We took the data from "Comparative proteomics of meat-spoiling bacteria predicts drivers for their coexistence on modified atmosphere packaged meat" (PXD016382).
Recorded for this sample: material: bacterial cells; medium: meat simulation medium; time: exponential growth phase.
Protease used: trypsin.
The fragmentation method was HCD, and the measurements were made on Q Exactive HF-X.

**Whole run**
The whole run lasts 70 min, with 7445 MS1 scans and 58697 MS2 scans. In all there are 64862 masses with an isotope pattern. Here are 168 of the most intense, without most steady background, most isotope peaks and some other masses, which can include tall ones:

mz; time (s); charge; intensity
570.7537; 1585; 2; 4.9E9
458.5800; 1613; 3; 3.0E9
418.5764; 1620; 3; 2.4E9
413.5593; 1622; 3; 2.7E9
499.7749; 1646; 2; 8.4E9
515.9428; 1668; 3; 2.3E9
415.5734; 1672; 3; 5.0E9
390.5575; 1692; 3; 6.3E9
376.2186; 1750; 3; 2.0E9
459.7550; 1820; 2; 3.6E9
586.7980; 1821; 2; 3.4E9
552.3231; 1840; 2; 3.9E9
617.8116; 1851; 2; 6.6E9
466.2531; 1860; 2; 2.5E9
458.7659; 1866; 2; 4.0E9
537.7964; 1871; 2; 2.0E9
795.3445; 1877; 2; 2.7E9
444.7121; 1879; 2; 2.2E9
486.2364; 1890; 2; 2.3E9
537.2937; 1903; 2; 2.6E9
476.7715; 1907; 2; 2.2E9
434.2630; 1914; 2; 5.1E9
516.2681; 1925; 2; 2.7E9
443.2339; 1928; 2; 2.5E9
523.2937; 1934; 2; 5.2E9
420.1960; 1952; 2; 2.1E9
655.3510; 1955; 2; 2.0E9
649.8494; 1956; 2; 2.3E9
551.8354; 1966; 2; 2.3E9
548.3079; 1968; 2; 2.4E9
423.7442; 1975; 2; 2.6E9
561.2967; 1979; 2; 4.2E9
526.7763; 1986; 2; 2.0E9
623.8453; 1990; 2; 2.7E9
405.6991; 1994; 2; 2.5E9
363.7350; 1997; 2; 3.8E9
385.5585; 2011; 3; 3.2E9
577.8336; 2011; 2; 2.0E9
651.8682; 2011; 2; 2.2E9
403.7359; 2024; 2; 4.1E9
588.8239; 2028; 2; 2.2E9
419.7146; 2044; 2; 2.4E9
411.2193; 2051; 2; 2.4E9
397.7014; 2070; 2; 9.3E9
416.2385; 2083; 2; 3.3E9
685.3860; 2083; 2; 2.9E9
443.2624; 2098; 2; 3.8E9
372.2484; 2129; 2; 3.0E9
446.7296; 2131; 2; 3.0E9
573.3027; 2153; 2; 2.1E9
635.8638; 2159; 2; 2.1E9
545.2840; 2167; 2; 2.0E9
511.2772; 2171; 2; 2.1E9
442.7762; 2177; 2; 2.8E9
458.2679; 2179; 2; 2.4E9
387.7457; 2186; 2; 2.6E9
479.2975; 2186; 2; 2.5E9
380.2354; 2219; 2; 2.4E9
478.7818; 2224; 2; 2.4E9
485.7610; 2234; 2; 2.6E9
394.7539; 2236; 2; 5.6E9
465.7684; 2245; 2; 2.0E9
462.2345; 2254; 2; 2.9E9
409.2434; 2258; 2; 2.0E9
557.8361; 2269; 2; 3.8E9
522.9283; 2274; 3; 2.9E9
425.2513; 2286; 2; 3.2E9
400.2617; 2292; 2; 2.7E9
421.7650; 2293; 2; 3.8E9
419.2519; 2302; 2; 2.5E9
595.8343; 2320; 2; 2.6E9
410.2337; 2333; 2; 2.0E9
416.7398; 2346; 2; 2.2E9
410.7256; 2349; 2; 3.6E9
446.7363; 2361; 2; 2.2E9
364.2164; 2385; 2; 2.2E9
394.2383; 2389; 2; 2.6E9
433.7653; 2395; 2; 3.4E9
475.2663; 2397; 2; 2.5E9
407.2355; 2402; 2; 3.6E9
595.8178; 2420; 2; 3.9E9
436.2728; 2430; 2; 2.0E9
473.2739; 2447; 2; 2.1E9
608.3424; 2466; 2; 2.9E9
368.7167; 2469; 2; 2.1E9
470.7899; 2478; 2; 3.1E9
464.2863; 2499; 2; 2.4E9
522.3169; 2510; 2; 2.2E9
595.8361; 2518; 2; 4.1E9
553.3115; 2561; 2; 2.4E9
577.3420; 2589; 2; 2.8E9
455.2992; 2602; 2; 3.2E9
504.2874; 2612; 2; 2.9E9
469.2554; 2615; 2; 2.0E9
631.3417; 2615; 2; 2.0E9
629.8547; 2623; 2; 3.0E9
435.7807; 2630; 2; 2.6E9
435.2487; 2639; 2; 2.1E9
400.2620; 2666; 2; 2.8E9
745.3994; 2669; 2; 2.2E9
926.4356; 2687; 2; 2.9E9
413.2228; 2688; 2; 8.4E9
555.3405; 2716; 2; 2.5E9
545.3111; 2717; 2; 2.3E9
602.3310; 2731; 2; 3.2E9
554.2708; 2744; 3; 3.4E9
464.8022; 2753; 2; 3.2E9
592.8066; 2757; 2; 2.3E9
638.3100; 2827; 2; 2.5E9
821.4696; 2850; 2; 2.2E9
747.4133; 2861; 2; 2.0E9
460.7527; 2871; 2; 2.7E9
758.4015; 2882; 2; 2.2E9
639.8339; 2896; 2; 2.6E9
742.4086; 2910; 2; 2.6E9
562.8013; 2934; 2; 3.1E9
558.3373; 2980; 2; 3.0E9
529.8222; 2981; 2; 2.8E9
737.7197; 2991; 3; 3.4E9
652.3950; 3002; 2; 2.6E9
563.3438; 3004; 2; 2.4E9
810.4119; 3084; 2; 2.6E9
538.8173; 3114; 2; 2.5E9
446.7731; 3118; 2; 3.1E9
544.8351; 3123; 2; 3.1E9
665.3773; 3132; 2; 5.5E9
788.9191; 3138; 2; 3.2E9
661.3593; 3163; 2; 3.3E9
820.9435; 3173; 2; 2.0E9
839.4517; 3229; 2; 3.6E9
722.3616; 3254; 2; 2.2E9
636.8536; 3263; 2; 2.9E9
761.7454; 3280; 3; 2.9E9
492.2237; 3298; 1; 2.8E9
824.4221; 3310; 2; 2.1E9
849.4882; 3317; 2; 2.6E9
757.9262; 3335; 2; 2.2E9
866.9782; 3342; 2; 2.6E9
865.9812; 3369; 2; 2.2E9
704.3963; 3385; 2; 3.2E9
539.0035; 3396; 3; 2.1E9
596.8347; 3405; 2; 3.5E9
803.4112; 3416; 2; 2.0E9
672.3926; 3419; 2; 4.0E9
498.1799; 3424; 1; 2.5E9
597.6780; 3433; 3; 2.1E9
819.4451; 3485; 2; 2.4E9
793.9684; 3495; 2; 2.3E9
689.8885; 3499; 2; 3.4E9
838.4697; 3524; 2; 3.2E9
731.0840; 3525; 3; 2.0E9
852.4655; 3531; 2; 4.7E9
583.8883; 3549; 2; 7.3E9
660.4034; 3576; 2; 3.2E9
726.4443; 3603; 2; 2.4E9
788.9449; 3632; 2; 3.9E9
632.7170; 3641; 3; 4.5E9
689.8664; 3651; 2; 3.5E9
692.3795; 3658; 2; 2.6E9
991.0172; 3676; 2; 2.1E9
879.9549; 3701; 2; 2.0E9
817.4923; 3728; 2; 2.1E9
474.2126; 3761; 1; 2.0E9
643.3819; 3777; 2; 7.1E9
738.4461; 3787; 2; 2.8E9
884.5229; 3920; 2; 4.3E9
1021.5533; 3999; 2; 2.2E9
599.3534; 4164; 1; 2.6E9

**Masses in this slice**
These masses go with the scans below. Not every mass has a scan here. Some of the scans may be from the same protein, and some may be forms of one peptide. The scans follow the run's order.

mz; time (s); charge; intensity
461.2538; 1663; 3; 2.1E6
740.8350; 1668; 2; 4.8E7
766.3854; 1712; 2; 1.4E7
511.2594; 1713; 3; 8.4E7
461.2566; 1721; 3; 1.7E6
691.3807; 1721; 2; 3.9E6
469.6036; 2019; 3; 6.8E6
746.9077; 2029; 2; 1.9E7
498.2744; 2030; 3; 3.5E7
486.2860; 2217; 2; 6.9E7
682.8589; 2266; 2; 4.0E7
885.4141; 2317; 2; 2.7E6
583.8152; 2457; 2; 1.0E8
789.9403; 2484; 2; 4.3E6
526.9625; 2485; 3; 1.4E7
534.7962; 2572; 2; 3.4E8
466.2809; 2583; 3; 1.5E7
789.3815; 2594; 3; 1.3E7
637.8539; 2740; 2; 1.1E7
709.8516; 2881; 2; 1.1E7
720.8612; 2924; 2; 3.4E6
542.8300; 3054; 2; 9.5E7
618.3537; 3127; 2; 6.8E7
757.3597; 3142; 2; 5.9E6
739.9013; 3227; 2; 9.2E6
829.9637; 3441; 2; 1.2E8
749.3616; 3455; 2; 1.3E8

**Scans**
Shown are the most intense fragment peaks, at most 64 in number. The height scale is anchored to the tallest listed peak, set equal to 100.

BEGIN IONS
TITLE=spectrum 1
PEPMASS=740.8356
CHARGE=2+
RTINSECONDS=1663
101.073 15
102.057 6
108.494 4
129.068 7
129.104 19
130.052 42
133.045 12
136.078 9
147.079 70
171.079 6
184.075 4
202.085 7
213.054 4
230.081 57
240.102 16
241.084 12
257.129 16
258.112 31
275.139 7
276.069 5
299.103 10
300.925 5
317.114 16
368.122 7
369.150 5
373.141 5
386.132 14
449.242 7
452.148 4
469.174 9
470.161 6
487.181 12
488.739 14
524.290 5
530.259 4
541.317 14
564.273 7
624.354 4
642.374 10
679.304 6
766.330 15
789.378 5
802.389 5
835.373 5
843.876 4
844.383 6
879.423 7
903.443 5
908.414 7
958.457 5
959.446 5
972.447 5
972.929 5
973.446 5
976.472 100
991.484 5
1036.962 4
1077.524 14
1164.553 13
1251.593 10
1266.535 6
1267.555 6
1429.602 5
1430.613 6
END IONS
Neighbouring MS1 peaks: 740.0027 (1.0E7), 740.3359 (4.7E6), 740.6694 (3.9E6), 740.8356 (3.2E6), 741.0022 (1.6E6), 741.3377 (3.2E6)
Best match: NDSSTPLSDDNSTK, probability 99%
What each peak is:
y1-H2O	129.104
a2	202.085
b2-NH3	213.054
b2	230.081
b3-H2O	299.103
b3	317.114
b4-H2O	386.132
y4	449.242
b5-H2O	487.181
y9++	488.739
y10-H2O++	530.259
y5	564.273
y6	679.304
y7	766.330
y8	879.423
y9-H2O	958.457
y9-NH3	959.446
y9	976.472
y10	1077.524
y11	1164.553
y12	1251.593

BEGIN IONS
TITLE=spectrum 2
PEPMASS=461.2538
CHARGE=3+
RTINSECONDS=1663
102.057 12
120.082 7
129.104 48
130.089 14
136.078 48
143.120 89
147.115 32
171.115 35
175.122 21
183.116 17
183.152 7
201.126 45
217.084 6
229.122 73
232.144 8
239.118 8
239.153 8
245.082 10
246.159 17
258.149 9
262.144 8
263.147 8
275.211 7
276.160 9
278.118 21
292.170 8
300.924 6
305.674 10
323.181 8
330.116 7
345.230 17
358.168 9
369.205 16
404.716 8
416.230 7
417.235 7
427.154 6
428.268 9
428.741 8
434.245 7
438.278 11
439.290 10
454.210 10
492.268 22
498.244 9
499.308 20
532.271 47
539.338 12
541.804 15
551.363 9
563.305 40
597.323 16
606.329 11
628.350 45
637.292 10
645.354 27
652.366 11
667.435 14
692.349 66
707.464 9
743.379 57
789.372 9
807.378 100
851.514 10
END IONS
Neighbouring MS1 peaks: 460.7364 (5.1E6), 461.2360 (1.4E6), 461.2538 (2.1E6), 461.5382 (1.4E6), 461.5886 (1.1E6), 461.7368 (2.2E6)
Best match: AVESGSGSGVIYKK, probability 99%
What each peak is:
E immonium	102.057
y1-H2O	129.104
y1-NH3	130.089
Y immonium	136.078
a2	143.120
y1	147.115
b2	171.115
y2	275.211
y3	438.278
y11++	541.804
y4	551.363
y12-H2O++	597.323
y12++	606.329
y8	851.514
Another precursor seems to contribute: IDEAM(+15.99)VAR [z=2] - y1 175.122, b2 229.122, y2 246.159, y3 345.230, b3 358.168, y4 492.268, y5 563.305, y6 692.349, y7 807.378

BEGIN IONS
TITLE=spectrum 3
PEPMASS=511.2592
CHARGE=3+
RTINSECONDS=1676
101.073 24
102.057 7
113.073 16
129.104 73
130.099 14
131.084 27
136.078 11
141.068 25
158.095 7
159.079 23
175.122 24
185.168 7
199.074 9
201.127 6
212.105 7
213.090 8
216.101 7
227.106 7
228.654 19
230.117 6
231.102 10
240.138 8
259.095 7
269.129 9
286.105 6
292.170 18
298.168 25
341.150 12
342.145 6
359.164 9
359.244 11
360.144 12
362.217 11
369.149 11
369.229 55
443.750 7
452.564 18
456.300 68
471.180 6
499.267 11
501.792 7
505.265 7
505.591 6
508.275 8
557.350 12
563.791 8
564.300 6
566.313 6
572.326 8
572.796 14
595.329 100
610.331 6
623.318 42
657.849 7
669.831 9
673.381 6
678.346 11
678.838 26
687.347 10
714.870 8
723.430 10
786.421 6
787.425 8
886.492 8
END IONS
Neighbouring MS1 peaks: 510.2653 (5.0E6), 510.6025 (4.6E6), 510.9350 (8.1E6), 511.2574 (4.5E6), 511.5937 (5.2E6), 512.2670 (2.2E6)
Best match: GTQTEEYKPEPPR, probability 99%
What each peak is:
Q immonium	101.073
E immonium	102.057
a2	131.084
Y immonium	136.078
b2-H2O	141.068
y1-NH3	158.095
b2	159.079
y1	175.122
int. TQ-H2O	212.105
int. TE-H2O	213.090
int. PE	227.106
int. TQ	230.117
int. TE	231.102
int. EE	259.095
b3-H2O	269.129
int. YK	292.170
y5++	298.168
int. QTE-H2O	341.150
int. QTE	359.164
int. TEE	360.144
y6++	362.217
y3	369.229
y7++	443.750
y8-H2O++	499.267
y8++	508.275
y9-H2O++	563.791
y9++	572.796
y5	595.329
y10++	623.318
y11-H2O++	678.346
y11-NH3++	678.838
y11++	687.347
y6	723.430
y7	886.492

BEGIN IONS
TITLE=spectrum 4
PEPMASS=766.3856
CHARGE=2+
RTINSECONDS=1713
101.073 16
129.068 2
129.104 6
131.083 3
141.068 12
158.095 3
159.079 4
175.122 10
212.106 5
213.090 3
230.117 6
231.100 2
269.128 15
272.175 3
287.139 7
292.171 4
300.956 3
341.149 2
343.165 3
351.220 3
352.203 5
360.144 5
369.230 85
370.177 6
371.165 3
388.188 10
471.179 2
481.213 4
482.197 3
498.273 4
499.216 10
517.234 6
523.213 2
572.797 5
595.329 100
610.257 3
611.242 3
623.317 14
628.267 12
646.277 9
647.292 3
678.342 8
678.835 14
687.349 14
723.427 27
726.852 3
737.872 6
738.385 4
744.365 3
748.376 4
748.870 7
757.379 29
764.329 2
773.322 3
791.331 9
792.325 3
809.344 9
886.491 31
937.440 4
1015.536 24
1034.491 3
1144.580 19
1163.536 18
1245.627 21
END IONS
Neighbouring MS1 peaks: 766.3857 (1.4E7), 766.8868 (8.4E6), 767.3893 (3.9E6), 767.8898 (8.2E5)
The same neutral mass as scan 3, at another charge. The peaks in common include that scan's y1, y3, y5, y6, y7, y9++, y10++ and y11++.
Best match: GTQTEEYKPEPPR, probability 99%
What each peak is:
Q immonium	101.073
a2	131.083
b2-H2O	141.068
y1-NH3	158.095
b2	159.079
y1	175.122
int. TQ-H2O	212.106
int. TE-H2O	213.090
int. TQ	230.117
int. TE	231.100
b3-H2O	269.128
y2	272.175
b3	287.139
int. YK	292.171
y3-H2O	351.220
y3-NH3	352.203
int. TEE	360.144
y3	369.230
b4-H2O	370.177
b4-NH3	371.165
b4	388.188
y4	498.273
b5-H2O	499.216
b5	517.234
int. TEEY	523.213
y9++	572.797
y5	595.329
y10++	623.317
b6-H2O	628.267
b6	646.277
y11-H2O++	678.342
y11-NH3++	678.835
y11++	687.349
y6	723.427
y12++	737.872
p-H2O++	757.379
b7-H2O	791.331
b7	809.344
y7	886.491
b8	937.440
y8	1015.536
b9	1034.491
y9	1144.580
b10	1163.536
y10	1245.627

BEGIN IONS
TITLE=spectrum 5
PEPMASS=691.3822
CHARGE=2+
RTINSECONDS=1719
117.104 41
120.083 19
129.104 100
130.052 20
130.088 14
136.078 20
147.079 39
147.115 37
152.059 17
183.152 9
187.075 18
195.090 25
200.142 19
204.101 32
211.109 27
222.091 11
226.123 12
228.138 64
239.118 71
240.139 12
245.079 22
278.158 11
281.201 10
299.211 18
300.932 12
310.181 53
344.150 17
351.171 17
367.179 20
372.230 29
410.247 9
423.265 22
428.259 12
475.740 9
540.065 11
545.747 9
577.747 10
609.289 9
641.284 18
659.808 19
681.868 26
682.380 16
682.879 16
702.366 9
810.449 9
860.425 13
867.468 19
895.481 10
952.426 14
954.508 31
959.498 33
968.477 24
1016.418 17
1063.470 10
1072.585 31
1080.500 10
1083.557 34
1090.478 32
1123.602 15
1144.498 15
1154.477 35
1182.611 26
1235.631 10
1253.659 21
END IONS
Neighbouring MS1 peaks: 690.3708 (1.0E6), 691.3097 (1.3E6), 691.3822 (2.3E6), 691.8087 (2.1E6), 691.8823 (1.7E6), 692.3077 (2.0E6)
Best match: KAVESGSGSGVIYK, probability 99%
What each peak is:
y1-H2O	129.104
y1-NH3	130.088
Y immonium	136.078
y1	147.115
b2	200.142
b3-H2O	281.201
b3	299.211
y2	310.181
b4-H2O	410.247
y3	423.265
b4	428.259
p-H2O++	682.380
p-NH3++	682.879
y8	810.449
b10	860.425
y9	867.468
y10	954.508
b11	959.498
b12	1072.585
y11	1083.557
y12	1182.611
b13	1235.631
y13	1253.659

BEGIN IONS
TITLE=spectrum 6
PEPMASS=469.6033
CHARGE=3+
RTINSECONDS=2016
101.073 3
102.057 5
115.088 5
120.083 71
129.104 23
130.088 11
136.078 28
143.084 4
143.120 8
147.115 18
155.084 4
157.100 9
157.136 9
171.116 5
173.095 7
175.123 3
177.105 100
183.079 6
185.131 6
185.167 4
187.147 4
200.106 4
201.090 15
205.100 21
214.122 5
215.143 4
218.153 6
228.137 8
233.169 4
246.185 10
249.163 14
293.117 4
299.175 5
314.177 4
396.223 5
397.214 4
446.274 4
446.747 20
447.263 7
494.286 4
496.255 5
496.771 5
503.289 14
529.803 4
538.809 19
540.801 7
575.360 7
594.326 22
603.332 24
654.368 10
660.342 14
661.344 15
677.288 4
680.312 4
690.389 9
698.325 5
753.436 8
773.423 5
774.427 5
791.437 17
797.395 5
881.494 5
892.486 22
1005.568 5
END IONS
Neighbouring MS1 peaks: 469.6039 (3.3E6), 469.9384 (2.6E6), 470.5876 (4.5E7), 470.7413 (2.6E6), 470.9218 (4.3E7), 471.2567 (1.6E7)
Best match: VGGLAQQGHLAEVK, probability 99%
What each peak is:
Q immonium	101.073
E immonium	102.057
a2	129.104
y1-NH3	130.088
y1	147.115
b2	157.100
b3	214.122
y2	246.185
y9-NH3++	496.771
y10++	540.801
b7	654.368
y7	753.436
y8	881.494
Another precursor seems to contribute: GFEALTTDKTQAK [z=3] - b2 205.100, y2 218.153, y4 447.263, y5 575.360, y6 690.389, y7 791.437, y8 892.486, y9 1005.568

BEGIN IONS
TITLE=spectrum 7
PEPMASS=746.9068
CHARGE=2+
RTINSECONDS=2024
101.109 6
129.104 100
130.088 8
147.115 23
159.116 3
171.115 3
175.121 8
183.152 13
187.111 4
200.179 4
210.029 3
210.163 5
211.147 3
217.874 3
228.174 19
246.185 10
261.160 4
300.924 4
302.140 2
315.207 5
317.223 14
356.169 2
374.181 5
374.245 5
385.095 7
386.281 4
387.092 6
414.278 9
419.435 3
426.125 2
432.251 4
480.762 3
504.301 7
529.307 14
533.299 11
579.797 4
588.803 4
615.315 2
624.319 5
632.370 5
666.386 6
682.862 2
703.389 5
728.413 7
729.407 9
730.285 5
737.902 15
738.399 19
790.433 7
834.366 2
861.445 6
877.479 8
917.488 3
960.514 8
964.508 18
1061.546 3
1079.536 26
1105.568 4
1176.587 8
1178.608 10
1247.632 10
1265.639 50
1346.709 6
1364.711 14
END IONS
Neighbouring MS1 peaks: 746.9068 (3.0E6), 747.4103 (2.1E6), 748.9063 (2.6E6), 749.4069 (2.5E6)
Best match: KVSVDSSSAVTDAVK, probability 99%
What each peak is:
a1	101.109
y1-H2O	129.104
y1-NH3	130.088
y1	147.115
int. VS-CO	159.116
int. AV	171.115
int. VS	187.111
a2	200.179
b2-H2O	210.163
b2-NH3	211.147
b2	228.174
y2	246.185
int. SVD	302.140
b3	315.207
y3	317.223
a4	386.281
b4	414.278
y4	432.251
b10++	480.762
b5	529.307
y5	533.299
b12-H2O++	579.797
b12++	588.803
b13-H2O++	615.315
b13++	624.319
y6	632.370
y14++	682.862
p-H2O++	737.902
p-NH3++	738.399
y8	790.433
b9	861.445
y9	877.479
b10	960.514
y10	964.508
y11	1079.536
b12	1176.587
y12	1178.608
b13	1247.632
y13	1265.639
b14	1346.709
y14	1364.711

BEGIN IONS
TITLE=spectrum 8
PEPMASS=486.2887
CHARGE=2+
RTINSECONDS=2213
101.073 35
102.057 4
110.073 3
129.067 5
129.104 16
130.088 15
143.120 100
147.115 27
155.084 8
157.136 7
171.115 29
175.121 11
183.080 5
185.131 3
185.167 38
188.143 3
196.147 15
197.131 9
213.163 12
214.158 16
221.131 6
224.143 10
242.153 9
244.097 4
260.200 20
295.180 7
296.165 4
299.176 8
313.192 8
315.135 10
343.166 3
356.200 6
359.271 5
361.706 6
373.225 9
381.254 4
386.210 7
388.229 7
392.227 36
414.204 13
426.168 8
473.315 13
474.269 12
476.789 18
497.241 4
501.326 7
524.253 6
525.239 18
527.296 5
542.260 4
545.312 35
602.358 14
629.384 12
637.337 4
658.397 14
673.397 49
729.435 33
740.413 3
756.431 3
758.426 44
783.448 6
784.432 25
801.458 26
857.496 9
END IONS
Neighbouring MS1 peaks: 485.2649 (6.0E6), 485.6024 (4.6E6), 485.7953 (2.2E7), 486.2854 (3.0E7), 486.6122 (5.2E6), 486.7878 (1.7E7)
Best match: GLQAENVIK, probability 99%
What each peak is:
Q immonium	101.073
E immonium	102.057
y1-H2O	129.104
y1-NH3	130.088
a2	143.120
y1	147.115
b2	171.115
int. VI-CO	185.167
int. VI	213.163
int. LQ-CO	214.158
int. LQ	242.153
int. EN	244.097
y2	260.200
b3	299.176
int. LQA	313.192
int. AEN	315.135
int. ENV	343.166
y3	359.271
y7-H2O++	392.227
int. AENV	414.204
y4	473.315
y5	602.358
y6	673.397
y7-H2O	783.448
y7-NH3	784.432
y7	801.458

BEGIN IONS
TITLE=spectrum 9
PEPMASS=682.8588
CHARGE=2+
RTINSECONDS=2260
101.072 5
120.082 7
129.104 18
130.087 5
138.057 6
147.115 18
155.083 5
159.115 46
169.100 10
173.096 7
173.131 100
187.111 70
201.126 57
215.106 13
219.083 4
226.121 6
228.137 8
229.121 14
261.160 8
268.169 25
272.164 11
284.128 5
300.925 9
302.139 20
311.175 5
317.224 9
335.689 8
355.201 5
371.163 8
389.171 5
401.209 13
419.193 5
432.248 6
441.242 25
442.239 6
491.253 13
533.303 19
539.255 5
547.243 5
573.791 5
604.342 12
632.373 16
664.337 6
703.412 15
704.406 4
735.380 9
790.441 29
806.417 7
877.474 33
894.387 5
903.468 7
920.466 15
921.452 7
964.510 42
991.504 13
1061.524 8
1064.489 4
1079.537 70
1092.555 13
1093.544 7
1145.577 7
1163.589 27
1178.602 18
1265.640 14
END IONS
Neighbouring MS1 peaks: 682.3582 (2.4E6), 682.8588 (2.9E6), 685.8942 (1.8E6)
Against scan 7, this peptide measures about 128.10 Da lighter. Recurring here: that scan's y5, y6, y8, y9, y10, y11, y12 and y13. Shifted by that mass: that scan's b3 to 187.111 (b2 here), b5 to 401.209 (b4 here).
Best match: VSVDSSSAVTDAVK, probability 99%
What each peak is:
y1-H2O	129.104
y1-NH3	130.087
y1	147.115
a2	159.115
b2-H2O	169.100
int. VT-CO	173.131
b2	187.111
int. VT	201.126
int. VD	215.106
b3-H2O	268.169
int. AVT	272.164
int. SVD-H2O	284.128
int. SVD	302.139
y3	317.224
int. SVDS	389.171
b4	401.209
y4	432.248
y5	533.303
y6	632.373
y7	703.412
y8	790.441
y9	877.474
y10	964.510
y11-H2O	1061.524
y11	1079.537
y12	1178.602
y13	1265.640

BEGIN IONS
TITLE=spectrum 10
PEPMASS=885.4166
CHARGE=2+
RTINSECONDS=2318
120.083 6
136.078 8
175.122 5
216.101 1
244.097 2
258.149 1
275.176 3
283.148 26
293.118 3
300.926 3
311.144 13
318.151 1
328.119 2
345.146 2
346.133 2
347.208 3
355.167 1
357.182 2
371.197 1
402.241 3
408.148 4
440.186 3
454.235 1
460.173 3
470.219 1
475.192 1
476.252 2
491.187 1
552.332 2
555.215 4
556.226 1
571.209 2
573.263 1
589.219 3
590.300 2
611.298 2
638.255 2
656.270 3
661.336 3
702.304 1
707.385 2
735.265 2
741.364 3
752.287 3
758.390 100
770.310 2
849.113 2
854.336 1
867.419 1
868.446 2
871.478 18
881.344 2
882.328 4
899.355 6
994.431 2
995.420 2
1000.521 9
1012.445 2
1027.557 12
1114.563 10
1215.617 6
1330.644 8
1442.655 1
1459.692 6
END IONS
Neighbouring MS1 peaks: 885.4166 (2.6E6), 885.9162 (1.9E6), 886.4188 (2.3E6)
Best match: FYEDTNEIPANETAR, probability 99%
What each peak is:
F immonium	120.083
Y immonium	136.078
y1	175.122
int. TN	216.101
int. NE	244.097
a2	283.148
int. YE	293.118
b2	311.144
int. TNE	345.146
y3	347.208
int. NEI	357.182
int. YED	408.148
b3	440.186
int. NEIP	454.235
int. EDTN	460.173
y4	476.252
b4	555.215
y5-NH3	573.263
y5	590.300
b5-H2O	638.255
b5	656.270
y6	661.336
y7-NH3	741.364
y7	758.390
b6	770.310
y8	871.478
b7-H2O	881.344
b7-NH3	882.328
b7	899.355
b8-H2O	994.431
b8-NH3	995.420
y9	1000.521
b8	1012.445
y10	1114.563
y11	1215.617
y12	1330.644
y13-NH3	1442.655
y13	1459.692

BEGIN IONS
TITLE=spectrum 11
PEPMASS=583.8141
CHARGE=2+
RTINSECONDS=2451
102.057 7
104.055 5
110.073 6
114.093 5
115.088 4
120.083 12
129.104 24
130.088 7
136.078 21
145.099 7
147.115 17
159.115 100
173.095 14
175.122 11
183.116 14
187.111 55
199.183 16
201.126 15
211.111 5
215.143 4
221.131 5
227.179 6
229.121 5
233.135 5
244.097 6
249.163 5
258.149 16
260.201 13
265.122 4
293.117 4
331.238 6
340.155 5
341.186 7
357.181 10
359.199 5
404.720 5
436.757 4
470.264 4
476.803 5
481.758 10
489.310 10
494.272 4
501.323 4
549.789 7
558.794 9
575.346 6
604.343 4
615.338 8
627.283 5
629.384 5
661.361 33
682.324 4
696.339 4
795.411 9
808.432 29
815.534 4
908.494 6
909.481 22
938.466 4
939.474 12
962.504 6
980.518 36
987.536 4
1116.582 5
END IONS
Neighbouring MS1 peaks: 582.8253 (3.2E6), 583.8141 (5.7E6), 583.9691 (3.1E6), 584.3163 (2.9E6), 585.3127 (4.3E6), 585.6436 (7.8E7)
Best match: SVATFGDSAALK, probability 99%
What each peak is:
F immonium	120.083
y1-H2O	129.104
y1-NH3	130.088
int. AT-CO	145.099
y1	147.115
a2	159.115
int. AT	173.095
b2	187.111
b3	258.149
y2	260.201
y3	331.238
b4-H2O	341.186
b4	359.199
y8++	404.720
y10-H2O++	481.758
y5	489.310
y6	604.343
y7	661.361
y8	808.432
y9	909.481
y10-H2O	962.504
y10	980.518
Another precursor seems to contribute: EVEYIEDDKQNVIR [z=3] - y1 175.122, b2 229.121, y4 501.323, y5 629.384, y8 987.536, y9 1116.582

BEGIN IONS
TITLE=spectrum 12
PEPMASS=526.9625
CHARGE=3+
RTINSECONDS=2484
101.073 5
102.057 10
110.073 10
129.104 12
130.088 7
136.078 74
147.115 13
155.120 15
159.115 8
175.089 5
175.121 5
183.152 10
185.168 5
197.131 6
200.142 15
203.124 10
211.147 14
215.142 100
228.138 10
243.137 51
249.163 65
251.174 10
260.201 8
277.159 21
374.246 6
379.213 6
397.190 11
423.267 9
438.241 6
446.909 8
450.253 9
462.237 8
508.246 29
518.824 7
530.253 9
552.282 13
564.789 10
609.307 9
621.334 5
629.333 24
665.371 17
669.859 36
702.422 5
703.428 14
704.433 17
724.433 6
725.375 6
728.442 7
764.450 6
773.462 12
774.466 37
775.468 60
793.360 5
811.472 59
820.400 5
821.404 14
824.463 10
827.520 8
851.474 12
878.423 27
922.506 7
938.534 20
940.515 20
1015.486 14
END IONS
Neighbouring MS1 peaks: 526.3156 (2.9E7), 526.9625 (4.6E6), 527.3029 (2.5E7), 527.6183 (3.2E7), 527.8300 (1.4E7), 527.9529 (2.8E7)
Best match: KSQDAVVSVLNYQK, probability 99%
What each peak is:
Q immonium	101.073
y1-H2O	129.104
y1-NH3	130.088
Y immonium	136.078
y1	147.115
y3	438.241
y4	552.282
b6	629.333
y5	665.371
y7	851.474

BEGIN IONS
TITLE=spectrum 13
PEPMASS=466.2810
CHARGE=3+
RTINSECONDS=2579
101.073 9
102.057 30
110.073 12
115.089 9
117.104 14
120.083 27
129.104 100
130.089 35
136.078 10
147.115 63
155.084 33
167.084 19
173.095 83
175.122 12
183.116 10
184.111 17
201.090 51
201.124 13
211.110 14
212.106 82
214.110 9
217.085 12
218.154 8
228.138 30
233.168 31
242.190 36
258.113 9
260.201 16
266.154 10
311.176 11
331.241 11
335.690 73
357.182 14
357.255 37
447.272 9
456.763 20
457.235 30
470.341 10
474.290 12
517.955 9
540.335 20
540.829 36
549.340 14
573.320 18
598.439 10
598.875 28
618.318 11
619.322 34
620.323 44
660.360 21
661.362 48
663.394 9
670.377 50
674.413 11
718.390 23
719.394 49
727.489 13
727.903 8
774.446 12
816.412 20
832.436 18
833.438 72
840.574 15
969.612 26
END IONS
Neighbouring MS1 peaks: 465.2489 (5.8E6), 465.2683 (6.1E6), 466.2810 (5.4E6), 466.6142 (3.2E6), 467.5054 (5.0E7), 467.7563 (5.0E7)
Best match: AEVQEIEKLPLK, probability 99%
What each peak is:
Q immonium	101.073
E immonium	102.057
y1-H2O	129.104
y1-NH3	130.089
y1	147.115
a2	173.095
b2	201.090
y2-H2O	242.190
y2	260.201
int. EVQ	357.182
y3	357.255
y4	470.341
y9-H2O++	540.335
y9-NH3++	540.829
y9++	549.340
y5	598.439
y10++	598.875
y11++	663.394
y6	727.489
y7	840.574
y8	969.612

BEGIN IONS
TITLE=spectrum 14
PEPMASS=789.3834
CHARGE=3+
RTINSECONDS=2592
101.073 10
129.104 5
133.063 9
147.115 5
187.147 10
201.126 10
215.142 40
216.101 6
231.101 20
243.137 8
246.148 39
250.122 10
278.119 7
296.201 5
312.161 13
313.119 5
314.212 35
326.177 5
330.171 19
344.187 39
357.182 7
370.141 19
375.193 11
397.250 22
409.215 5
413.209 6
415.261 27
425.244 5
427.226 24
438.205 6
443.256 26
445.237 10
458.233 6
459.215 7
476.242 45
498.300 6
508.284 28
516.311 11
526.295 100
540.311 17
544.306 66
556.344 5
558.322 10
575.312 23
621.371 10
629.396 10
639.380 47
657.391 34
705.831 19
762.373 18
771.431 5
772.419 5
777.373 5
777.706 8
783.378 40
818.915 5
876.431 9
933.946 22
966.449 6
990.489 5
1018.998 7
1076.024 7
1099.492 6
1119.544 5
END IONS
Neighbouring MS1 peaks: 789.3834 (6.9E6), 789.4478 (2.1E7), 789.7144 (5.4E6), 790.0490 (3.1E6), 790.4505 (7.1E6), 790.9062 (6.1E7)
Best match: QSNGLDDILGGSDKSEQTASTDK, probability 99%
What each peak is:
a1	101.073
y1-H2O	129.104
y1	147.115
b2	216.101
b3-NH3	313.119
b4-NH3	370.141
y14++	705.831
y15++	762.373
p-H2O+++	783.378
y16++	818.915
y17++	876.431
y18++	933.946
y9	966.449
y19++	990.489
y20++	1018.998
y21++	1076.024
y22++	1119.544

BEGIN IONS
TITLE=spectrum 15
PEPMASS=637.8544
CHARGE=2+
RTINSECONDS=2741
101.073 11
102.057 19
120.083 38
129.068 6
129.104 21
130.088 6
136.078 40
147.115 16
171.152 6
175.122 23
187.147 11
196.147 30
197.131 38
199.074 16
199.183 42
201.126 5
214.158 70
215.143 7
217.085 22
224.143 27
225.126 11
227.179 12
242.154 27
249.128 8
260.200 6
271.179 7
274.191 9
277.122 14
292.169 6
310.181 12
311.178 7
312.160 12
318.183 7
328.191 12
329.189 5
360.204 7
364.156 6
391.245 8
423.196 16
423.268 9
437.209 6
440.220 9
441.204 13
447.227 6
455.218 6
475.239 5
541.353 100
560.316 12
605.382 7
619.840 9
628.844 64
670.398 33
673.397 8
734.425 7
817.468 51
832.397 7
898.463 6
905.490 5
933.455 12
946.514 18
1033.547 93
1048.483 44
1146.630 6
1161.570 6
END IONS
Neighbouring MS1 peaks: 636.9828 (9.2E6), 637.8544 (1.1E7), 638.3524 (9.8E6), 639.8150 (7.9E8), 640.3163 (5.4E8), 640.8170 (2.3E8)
Best match: QLSEFEPAVVR, probability 90%
What each peak is:
a1	101.073
E immonium	102.057
F immonium	120.083
y1	175.122
int. SE-H2O	199.074
int. LS	201.126
a2	214.158
int. SE	217.085
b2-H2O	224.143
b2-NH3	225.126
b2	242.154
int. EF-CO	249.128
y5++	271.179
y2	274.191
int. EF	277.122
b3-H2O	311.178
b3-NH3	312.160
b3	329.189
int. SEF	364.156
b4-H2O	440.220
b4-NH3	441.204
y5	541.353
p-H2O++	628.844
y6	670.398
y7	817.468
y8	946.514
y9	1033.547
y10	1146.630
Another precursor seems to contribute: QLETMILENGK [z=2] - y1 147.115, y3 318.183, y4 447.227, y5 560.316, y6 673.397, y8 905.490

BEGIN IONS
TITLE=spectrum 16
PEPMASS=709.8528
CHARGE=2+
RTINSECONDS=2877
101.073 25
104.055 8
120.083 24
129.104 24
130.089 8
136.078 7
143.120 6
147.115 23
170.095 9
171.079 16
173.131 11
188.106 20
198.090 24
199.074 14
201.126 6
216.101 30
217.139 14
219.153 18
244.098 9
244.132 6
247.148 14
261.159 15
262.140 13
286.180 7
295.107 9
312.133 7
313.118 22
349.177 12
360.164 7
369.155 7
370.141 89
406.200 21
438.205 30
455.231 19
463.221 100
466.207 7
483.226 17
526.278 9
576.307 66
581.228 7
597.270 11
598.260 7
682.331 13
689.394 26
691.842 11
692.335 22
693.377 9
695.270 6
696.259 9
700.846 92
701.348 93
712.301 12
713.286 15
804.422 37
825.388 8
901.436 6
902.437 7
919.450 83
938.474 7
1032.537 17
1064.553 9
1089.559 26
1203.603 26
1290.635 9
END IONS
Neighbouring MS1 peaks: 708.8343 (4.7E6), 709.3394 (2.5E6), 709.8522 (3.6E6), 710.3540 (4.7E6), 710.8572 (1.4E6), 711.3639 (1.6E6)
Best match: QSNGLDDILGGSDK, probability 99%
What each peak is:
a1	101.073
y1-H2O	129.104
y1-NH3	130.089
y1	147.115
a2	188.106
b2-H2O	198.090
b2-NH3	199.074
b2	216.101
y2-H2O	244.132
b3-H2O	312.133
b3-NH3	313.118
y3	349.177
b4-H2O	369.155
b4-NH3	370.141
y4	406.200
y5	463.221
b5-NH3	483.226
y6	576.307
b6-H2O	597.270
b6-NH3	598.260
y7	689.394
p-H2O++	700.846
p-H2O++ isotope	701.348
b7-H2O	712.301
b7-NH3	713.286
y8	804.422
b8-H2O	825.388
y9-H2O	901.436
y9-H2O isotope	902.437
y9	919.450
b9-H2O	938.474
y10	1032.537
y11	1089.559
y12	1203.603
y13	1290.635

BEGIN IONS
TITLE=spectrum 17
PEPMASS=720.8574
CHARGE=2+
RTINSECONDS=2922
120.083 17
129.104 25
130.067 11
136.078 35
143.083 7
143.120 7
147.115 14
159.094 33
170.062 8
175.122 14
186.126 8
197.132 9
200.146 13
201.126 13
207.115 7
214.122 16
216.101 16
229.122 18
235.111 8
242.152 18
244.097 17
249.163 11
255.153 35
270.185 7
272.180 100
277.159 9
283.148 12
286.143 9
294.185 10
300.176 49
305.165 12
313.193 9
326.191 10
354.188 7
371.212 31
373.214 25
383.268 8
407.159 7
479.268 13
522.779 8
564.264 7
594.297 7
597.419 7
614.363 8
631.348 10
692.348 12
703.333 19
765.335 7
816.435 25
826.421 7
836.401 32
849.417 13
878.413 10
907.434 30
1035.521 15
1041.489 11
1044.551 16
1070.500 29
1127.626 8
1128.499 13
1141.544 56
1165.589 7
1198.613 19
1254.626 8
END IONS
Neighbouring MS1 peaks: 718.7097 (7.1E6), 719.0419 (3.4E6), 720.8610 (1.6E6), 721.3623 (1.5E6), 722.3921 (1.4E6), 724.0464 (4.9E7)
Best match: WLAYAGNADNAFK, probability 99%
What each peak is:
F immonium	120.083
y1-H2O	129.104
Y immonium	136.078
y1	147.115
W immonium	159.094
int. AY-CO	207.115
int. AY	235.111
a2	272.180
y2-NH3	277.159
y2	294.185
b2	300.176
b3	371.212
y4	479.268
y5	594.297
y8	836.401
y9	907.434
y10	1070.500
y11	1141.544
y12	1254.626
Another precursor seems to contribute: AAVAADLNVLQPEK [z=2] - b2 143.083, b3 242.152, b4 313.193, y3 373.214, y5 614.363

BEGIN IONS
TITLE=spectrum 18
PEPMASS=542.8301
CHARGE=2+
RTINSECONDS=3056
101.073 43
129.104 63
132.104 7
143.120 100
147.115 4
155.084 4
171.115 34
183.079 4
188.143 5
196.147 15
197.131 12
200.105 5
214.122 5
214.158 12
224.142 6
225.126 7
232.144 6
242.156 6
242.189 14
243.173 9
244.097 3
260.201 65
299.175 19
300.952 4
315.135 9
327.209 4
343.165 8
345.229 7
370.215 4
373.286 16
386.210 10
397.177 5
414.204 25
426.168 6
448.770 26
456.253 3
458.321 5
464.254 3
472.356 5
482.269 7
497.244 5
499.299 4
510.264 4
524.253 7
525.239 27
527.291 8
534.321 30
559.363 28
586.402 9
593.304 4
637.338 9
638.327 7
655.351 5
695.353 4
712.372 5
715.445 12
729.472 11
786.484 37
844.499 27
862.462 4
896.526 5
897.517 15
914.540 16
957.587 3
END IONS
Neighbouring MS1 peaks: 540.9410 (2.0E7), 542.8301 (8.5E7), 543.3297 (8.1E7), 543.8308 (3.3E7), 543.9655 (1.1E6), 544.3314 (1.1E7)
Against scan 8, this peptide measures about 113.08 Da heavier. The peaks in common include that scan's b2 and b3. Shifted by that mass: that scan's y1 to 260.201 (y2 here), y2 to 373.286 (y3 here), y3 to 472.356 (y4 here), y4 to 586.402 (y5 here), y5 to 715.445 (y6 here).
Best match: GLQAENVIKL, probability 99%
What each peak is:
Q immonium	101.073
y1	132.104
a2	143.120
b2	171.115
int. QA	200.105
int. NV	214.122
y2-H2O	242.189
y2-NH3	243.173
int. EN	244.097
y2	260.201
b3	299.175
int. AEN	315.135
int. NVI	327.209
int. ENV	343.165
b4	370.215
y3	373.286
y8-H2O++	448.770
int. ENVI	456.253
y4	472.356
p-NH3++	534.321
y5	586.402
b7	712.372
y6	715.445
y7	786.484
y8-H2O	896.526
y8-NH3	897.517
y8	914.540
Another precursor seems to contribute: QLDGITLIGR [z=2] - y2 232.144, y3 345.229, b4 414.204, b5 527.291, y5 559.363, y7 729.472, y8 844.499, y9 957.587

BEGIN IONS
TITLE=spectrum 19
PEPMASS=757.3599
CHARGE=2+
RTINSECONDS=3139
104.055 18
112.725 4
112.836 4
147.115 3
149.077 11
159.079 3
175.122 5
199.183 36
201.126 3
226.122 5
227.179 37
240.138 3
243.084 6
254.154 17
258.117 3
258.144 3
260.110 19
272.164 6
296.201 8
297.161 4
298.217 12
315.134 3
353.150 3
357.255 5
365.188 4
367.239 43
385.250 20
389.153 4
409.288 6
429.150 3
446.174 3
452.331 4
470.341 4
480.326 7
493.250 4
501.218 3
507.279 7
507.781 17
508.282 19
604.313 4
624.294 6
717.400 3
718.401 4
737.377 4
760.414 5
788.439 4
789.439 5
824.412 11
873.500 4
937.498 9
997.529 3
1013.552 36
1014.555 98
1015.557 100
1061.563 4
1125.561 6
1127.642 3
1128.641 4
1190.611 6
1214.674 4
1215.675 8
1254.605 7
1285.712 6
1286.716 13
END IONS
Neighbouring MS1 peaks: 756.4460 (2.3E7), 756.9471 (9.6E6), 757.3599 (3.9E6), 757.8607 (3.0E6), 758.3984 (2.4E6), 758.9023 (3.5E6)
Best match: MQEGMLSLMQM(+15.99)AK, probability 99%
What each peak is:
M immonium	104.055
y1	147.115
y2-NH3	201.126
b2-NH3	243.084
b2	260.110
y3	365.188
b3	389.153
b4-NH3	429.150
b4	446.174
y4	493.250
y5	624.294
y6	737.377
y7-CH4SO	760.414
y7	824.412
y8-CH4SO	873.500
y8	937.498
y10-CH4SO	1061.563
y10	1125.561
y11-CH4SO	1190.611
y11	1254.605
Another precursor seems to contribute: LIASIPQALAQTER [z=2] - y1 175.122, b2 227.179, b3 298.217, b4 385.250, y5 604.313, y6 717.400, y7 788.439, y9 1013.552

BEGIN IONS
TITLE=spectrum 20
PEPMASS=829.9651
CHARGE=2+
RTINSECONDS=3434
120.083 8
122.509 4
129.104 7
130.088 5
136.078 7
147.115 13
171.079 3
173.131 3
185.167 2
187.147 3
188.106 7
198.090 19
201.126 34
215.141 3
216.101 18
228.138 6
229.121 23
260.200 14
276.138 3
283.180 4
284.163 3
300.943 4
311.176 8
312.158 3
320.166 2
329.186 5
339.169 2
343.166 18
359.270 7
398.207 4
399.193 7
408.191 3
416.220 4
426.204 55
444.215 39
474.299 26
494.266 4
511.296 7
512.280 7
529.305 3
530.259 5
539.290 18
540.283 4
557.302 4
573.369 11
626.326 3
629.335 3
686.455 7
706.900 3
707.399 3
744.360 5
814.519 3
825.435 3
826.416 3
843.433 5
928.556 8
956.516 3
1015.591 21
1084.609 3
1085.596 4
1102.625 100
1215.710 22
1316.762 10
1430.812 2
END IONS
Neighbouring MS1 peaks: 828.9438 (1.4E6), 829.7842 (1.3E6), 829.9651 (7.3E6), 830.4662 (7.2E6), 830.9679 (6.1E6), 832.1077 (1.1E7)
Best match: DLNTISSNQLVDVLK, probability 99%
What each peak is:
y1-H2O	129.104
y1-NH3	130.088
y1	147.115
int. TI-CO	187.147
int. NT-CO	188.106
int. NT-H2O	198.090
a2	201.126
int. TI	215.141
int. NT	216.101
int. LN	228.138
b2	229.121
y2	260.200
int. LNT-H2O	311.176
int. LNT	329.186
b3	343.166
y3	359.270
a4	416.220
b4-H2O	426.204
b4	444.215
y4	474.299
a5	529.305
b5-H2O	539.290
b5	557.302
y5	573.369
b6-H2O	626.326
y6	686.455
y13-H2O++	706.900
y13-NH3++	707.399
y7	814.519
y8	928.556
y9	1015.591
y10-H2O	1084.609
y10-NH3	1085.596
y10	1102.625
y11	1215.710
y12	1316.762
y13	1430.812

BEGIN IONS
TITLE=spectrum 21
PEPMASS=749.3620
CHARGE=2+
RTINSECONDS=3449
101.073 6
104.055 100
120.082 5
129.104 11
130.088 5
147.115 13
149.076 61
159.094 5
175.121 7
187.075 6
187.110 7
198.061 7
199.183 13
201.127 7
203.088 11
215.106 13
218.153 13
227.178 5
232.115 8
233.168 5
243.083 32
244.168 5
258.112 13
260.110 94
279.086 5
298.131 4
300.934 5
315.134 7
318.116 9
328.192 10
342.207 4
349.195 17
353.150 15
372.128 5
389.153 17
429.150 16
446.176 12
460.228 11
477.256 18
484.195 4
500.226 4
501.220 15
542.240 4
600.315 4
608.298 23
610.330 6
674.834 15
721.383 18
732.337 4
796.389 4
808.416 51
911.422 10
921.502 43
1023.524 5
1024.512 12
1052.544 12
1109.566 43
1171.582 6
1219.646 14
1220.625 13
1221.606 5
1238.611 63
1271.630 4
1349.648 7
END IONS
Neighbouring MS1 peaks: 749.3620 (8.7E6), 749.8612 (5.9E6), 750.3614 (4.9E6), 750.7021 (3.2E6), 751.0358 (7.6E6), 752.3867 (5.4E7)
Compared with scan 19, the neutral mass is about 16.00 Da lighter. Shared peaks include scan 19's b2, b3, b4 and y1. Moved by the same mass: that scan's y3 to 349.195, y4 to 477.256, y5 to 608.298, y6 to 721.383, y7 to 808.416.
Best match: MQEGMLSLMQMAK, probability 99%
What each peak is:
Q immonium	101.073
M immonium	104.055
y1-H2O	129.104
y1-NH3	130.088
y1	147.115
int. EG	187.075
y2-NH3	201.127
int. MA	203.088
y2	218.153
a2	232.115
b2-NH3	243.083
int. QE	258.112
b2	260.110
int. QEG	315.134
int. EGM	318.116
y3	349.195
b3-NH3	372.128
b3	389.153
b4-NH3	429.150
b4	446.176
y4-NH3	460.228
y4	477.256
y5	608.298
y12-H2O++	674.834
y6	721.383
y7	808.416
y8	921.502
y9	1052.544
y10	1109.566
y11	1238.611
y12-NH3	1349.648

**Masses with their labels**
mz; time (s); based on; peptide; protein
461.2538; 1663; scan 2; AVESGSGSGVIYKK; Serine protease (A0A1D2LMJ5)
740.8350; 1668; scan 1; NDSSTPLSDDNSTK; Serine protease (A0A1D2LMJ5)
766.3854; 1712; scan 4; GTQTEEYKPEPPR; Serine protease (A0A1D2LMJ5)
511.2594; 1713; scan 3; GTQTEEYKPEPPR; Serine protease (A0A1D2LMJ5)
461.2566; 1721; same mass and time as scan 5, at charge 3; KAVESGSGSGVIYK; Serine protease (A0A1D2LMJ5)
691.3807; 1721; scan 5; KAVESGSGSGVIYK; Serine protease (A0A1D2LMJ5)
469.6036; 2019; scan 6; VGGLAQQGHLAEVK; mdxE
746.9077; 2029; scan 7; KVSVDSSSAVTDAVK; Serine protease (A0A1D2LMJ5)
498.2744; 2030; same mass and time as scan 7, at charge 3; KVSVDSSSAVTDAVK; Serine protease (A0A1D2LMJ5)
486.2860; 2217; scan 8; GLQAENVIK; cspD
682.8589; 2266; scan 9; VSVDSSSAVTDAVK; Serine protease (A0A1D2LMJ5)
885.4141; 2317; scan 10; FYEDTNEIPANETAR; mdxE
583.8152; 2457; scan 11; SVATFGDSAALK; Serine protease (A0A1D2LMJ5)
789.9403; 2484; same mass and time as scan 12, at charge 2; KSQDAVVSVLNYQK; Serine protease (A0A1D2LMJ5)
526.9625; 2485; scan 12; KSQDAVVSVLNYQK; Serine protease (A0A1D2LMJ5)
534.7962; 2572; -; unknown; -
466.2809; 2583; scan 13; AEVQEIEKLPLK; sdaAB
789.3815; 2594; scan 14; QSNGLDDILGGSDKSEQTASTDK; Serine protease (A0A1D2LMJ5)
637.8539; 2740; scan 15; QLSEFEPAVVR; sdaAB
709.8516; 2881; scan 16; QSNGLDDILGGSDK; Serine protease (A0A1D2LMJ5)
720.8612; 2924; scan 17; WLAYAGNADNAFK; mdxE
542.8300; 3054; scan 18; GLQAENVIKL; cspD
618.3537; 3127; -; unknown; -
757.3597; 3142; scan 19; MQEGMLSLMQM(+15.99)AK; a variant or close relative of accD
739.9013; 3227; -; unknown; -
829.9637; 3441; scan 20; DLNTISSNQLVDVLK; Serine protease (A0A1D2LMJ5)
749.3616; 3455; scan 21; MQEGMLSLMQMAK; a variant or close relative of accD

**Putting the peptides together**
- Scans 1, 2, 3, 4, 5, 7, 9, 11, 12, 14, 16 and 20: 11 peptides of Serine protease (CNY62_05420, A0A1D2LMJ5). These scans cover residues 21-33, 70-83, 92-157, 212-223 and 343-357 of its 442 residues.
- Scans 6, 10 and 17: 3 peptides of Maltodextrin-binding protein (mdxE, A0A2X0RZ96). These scans cover residues 100-113 and 318-345 of its 418 residues.
- Scans 8 and 18: 2 peptides of Cold-shock protein (cspD, A0A1D2KZ16). These scans cover residues 57-66 of its 66 residues.
- Scans 13 and 15: 2 peptides of L-serine deaminase (sdaAB, A0A1D2LHS0). These scans cover residues 34-44 and 131-142 of its 223 residues.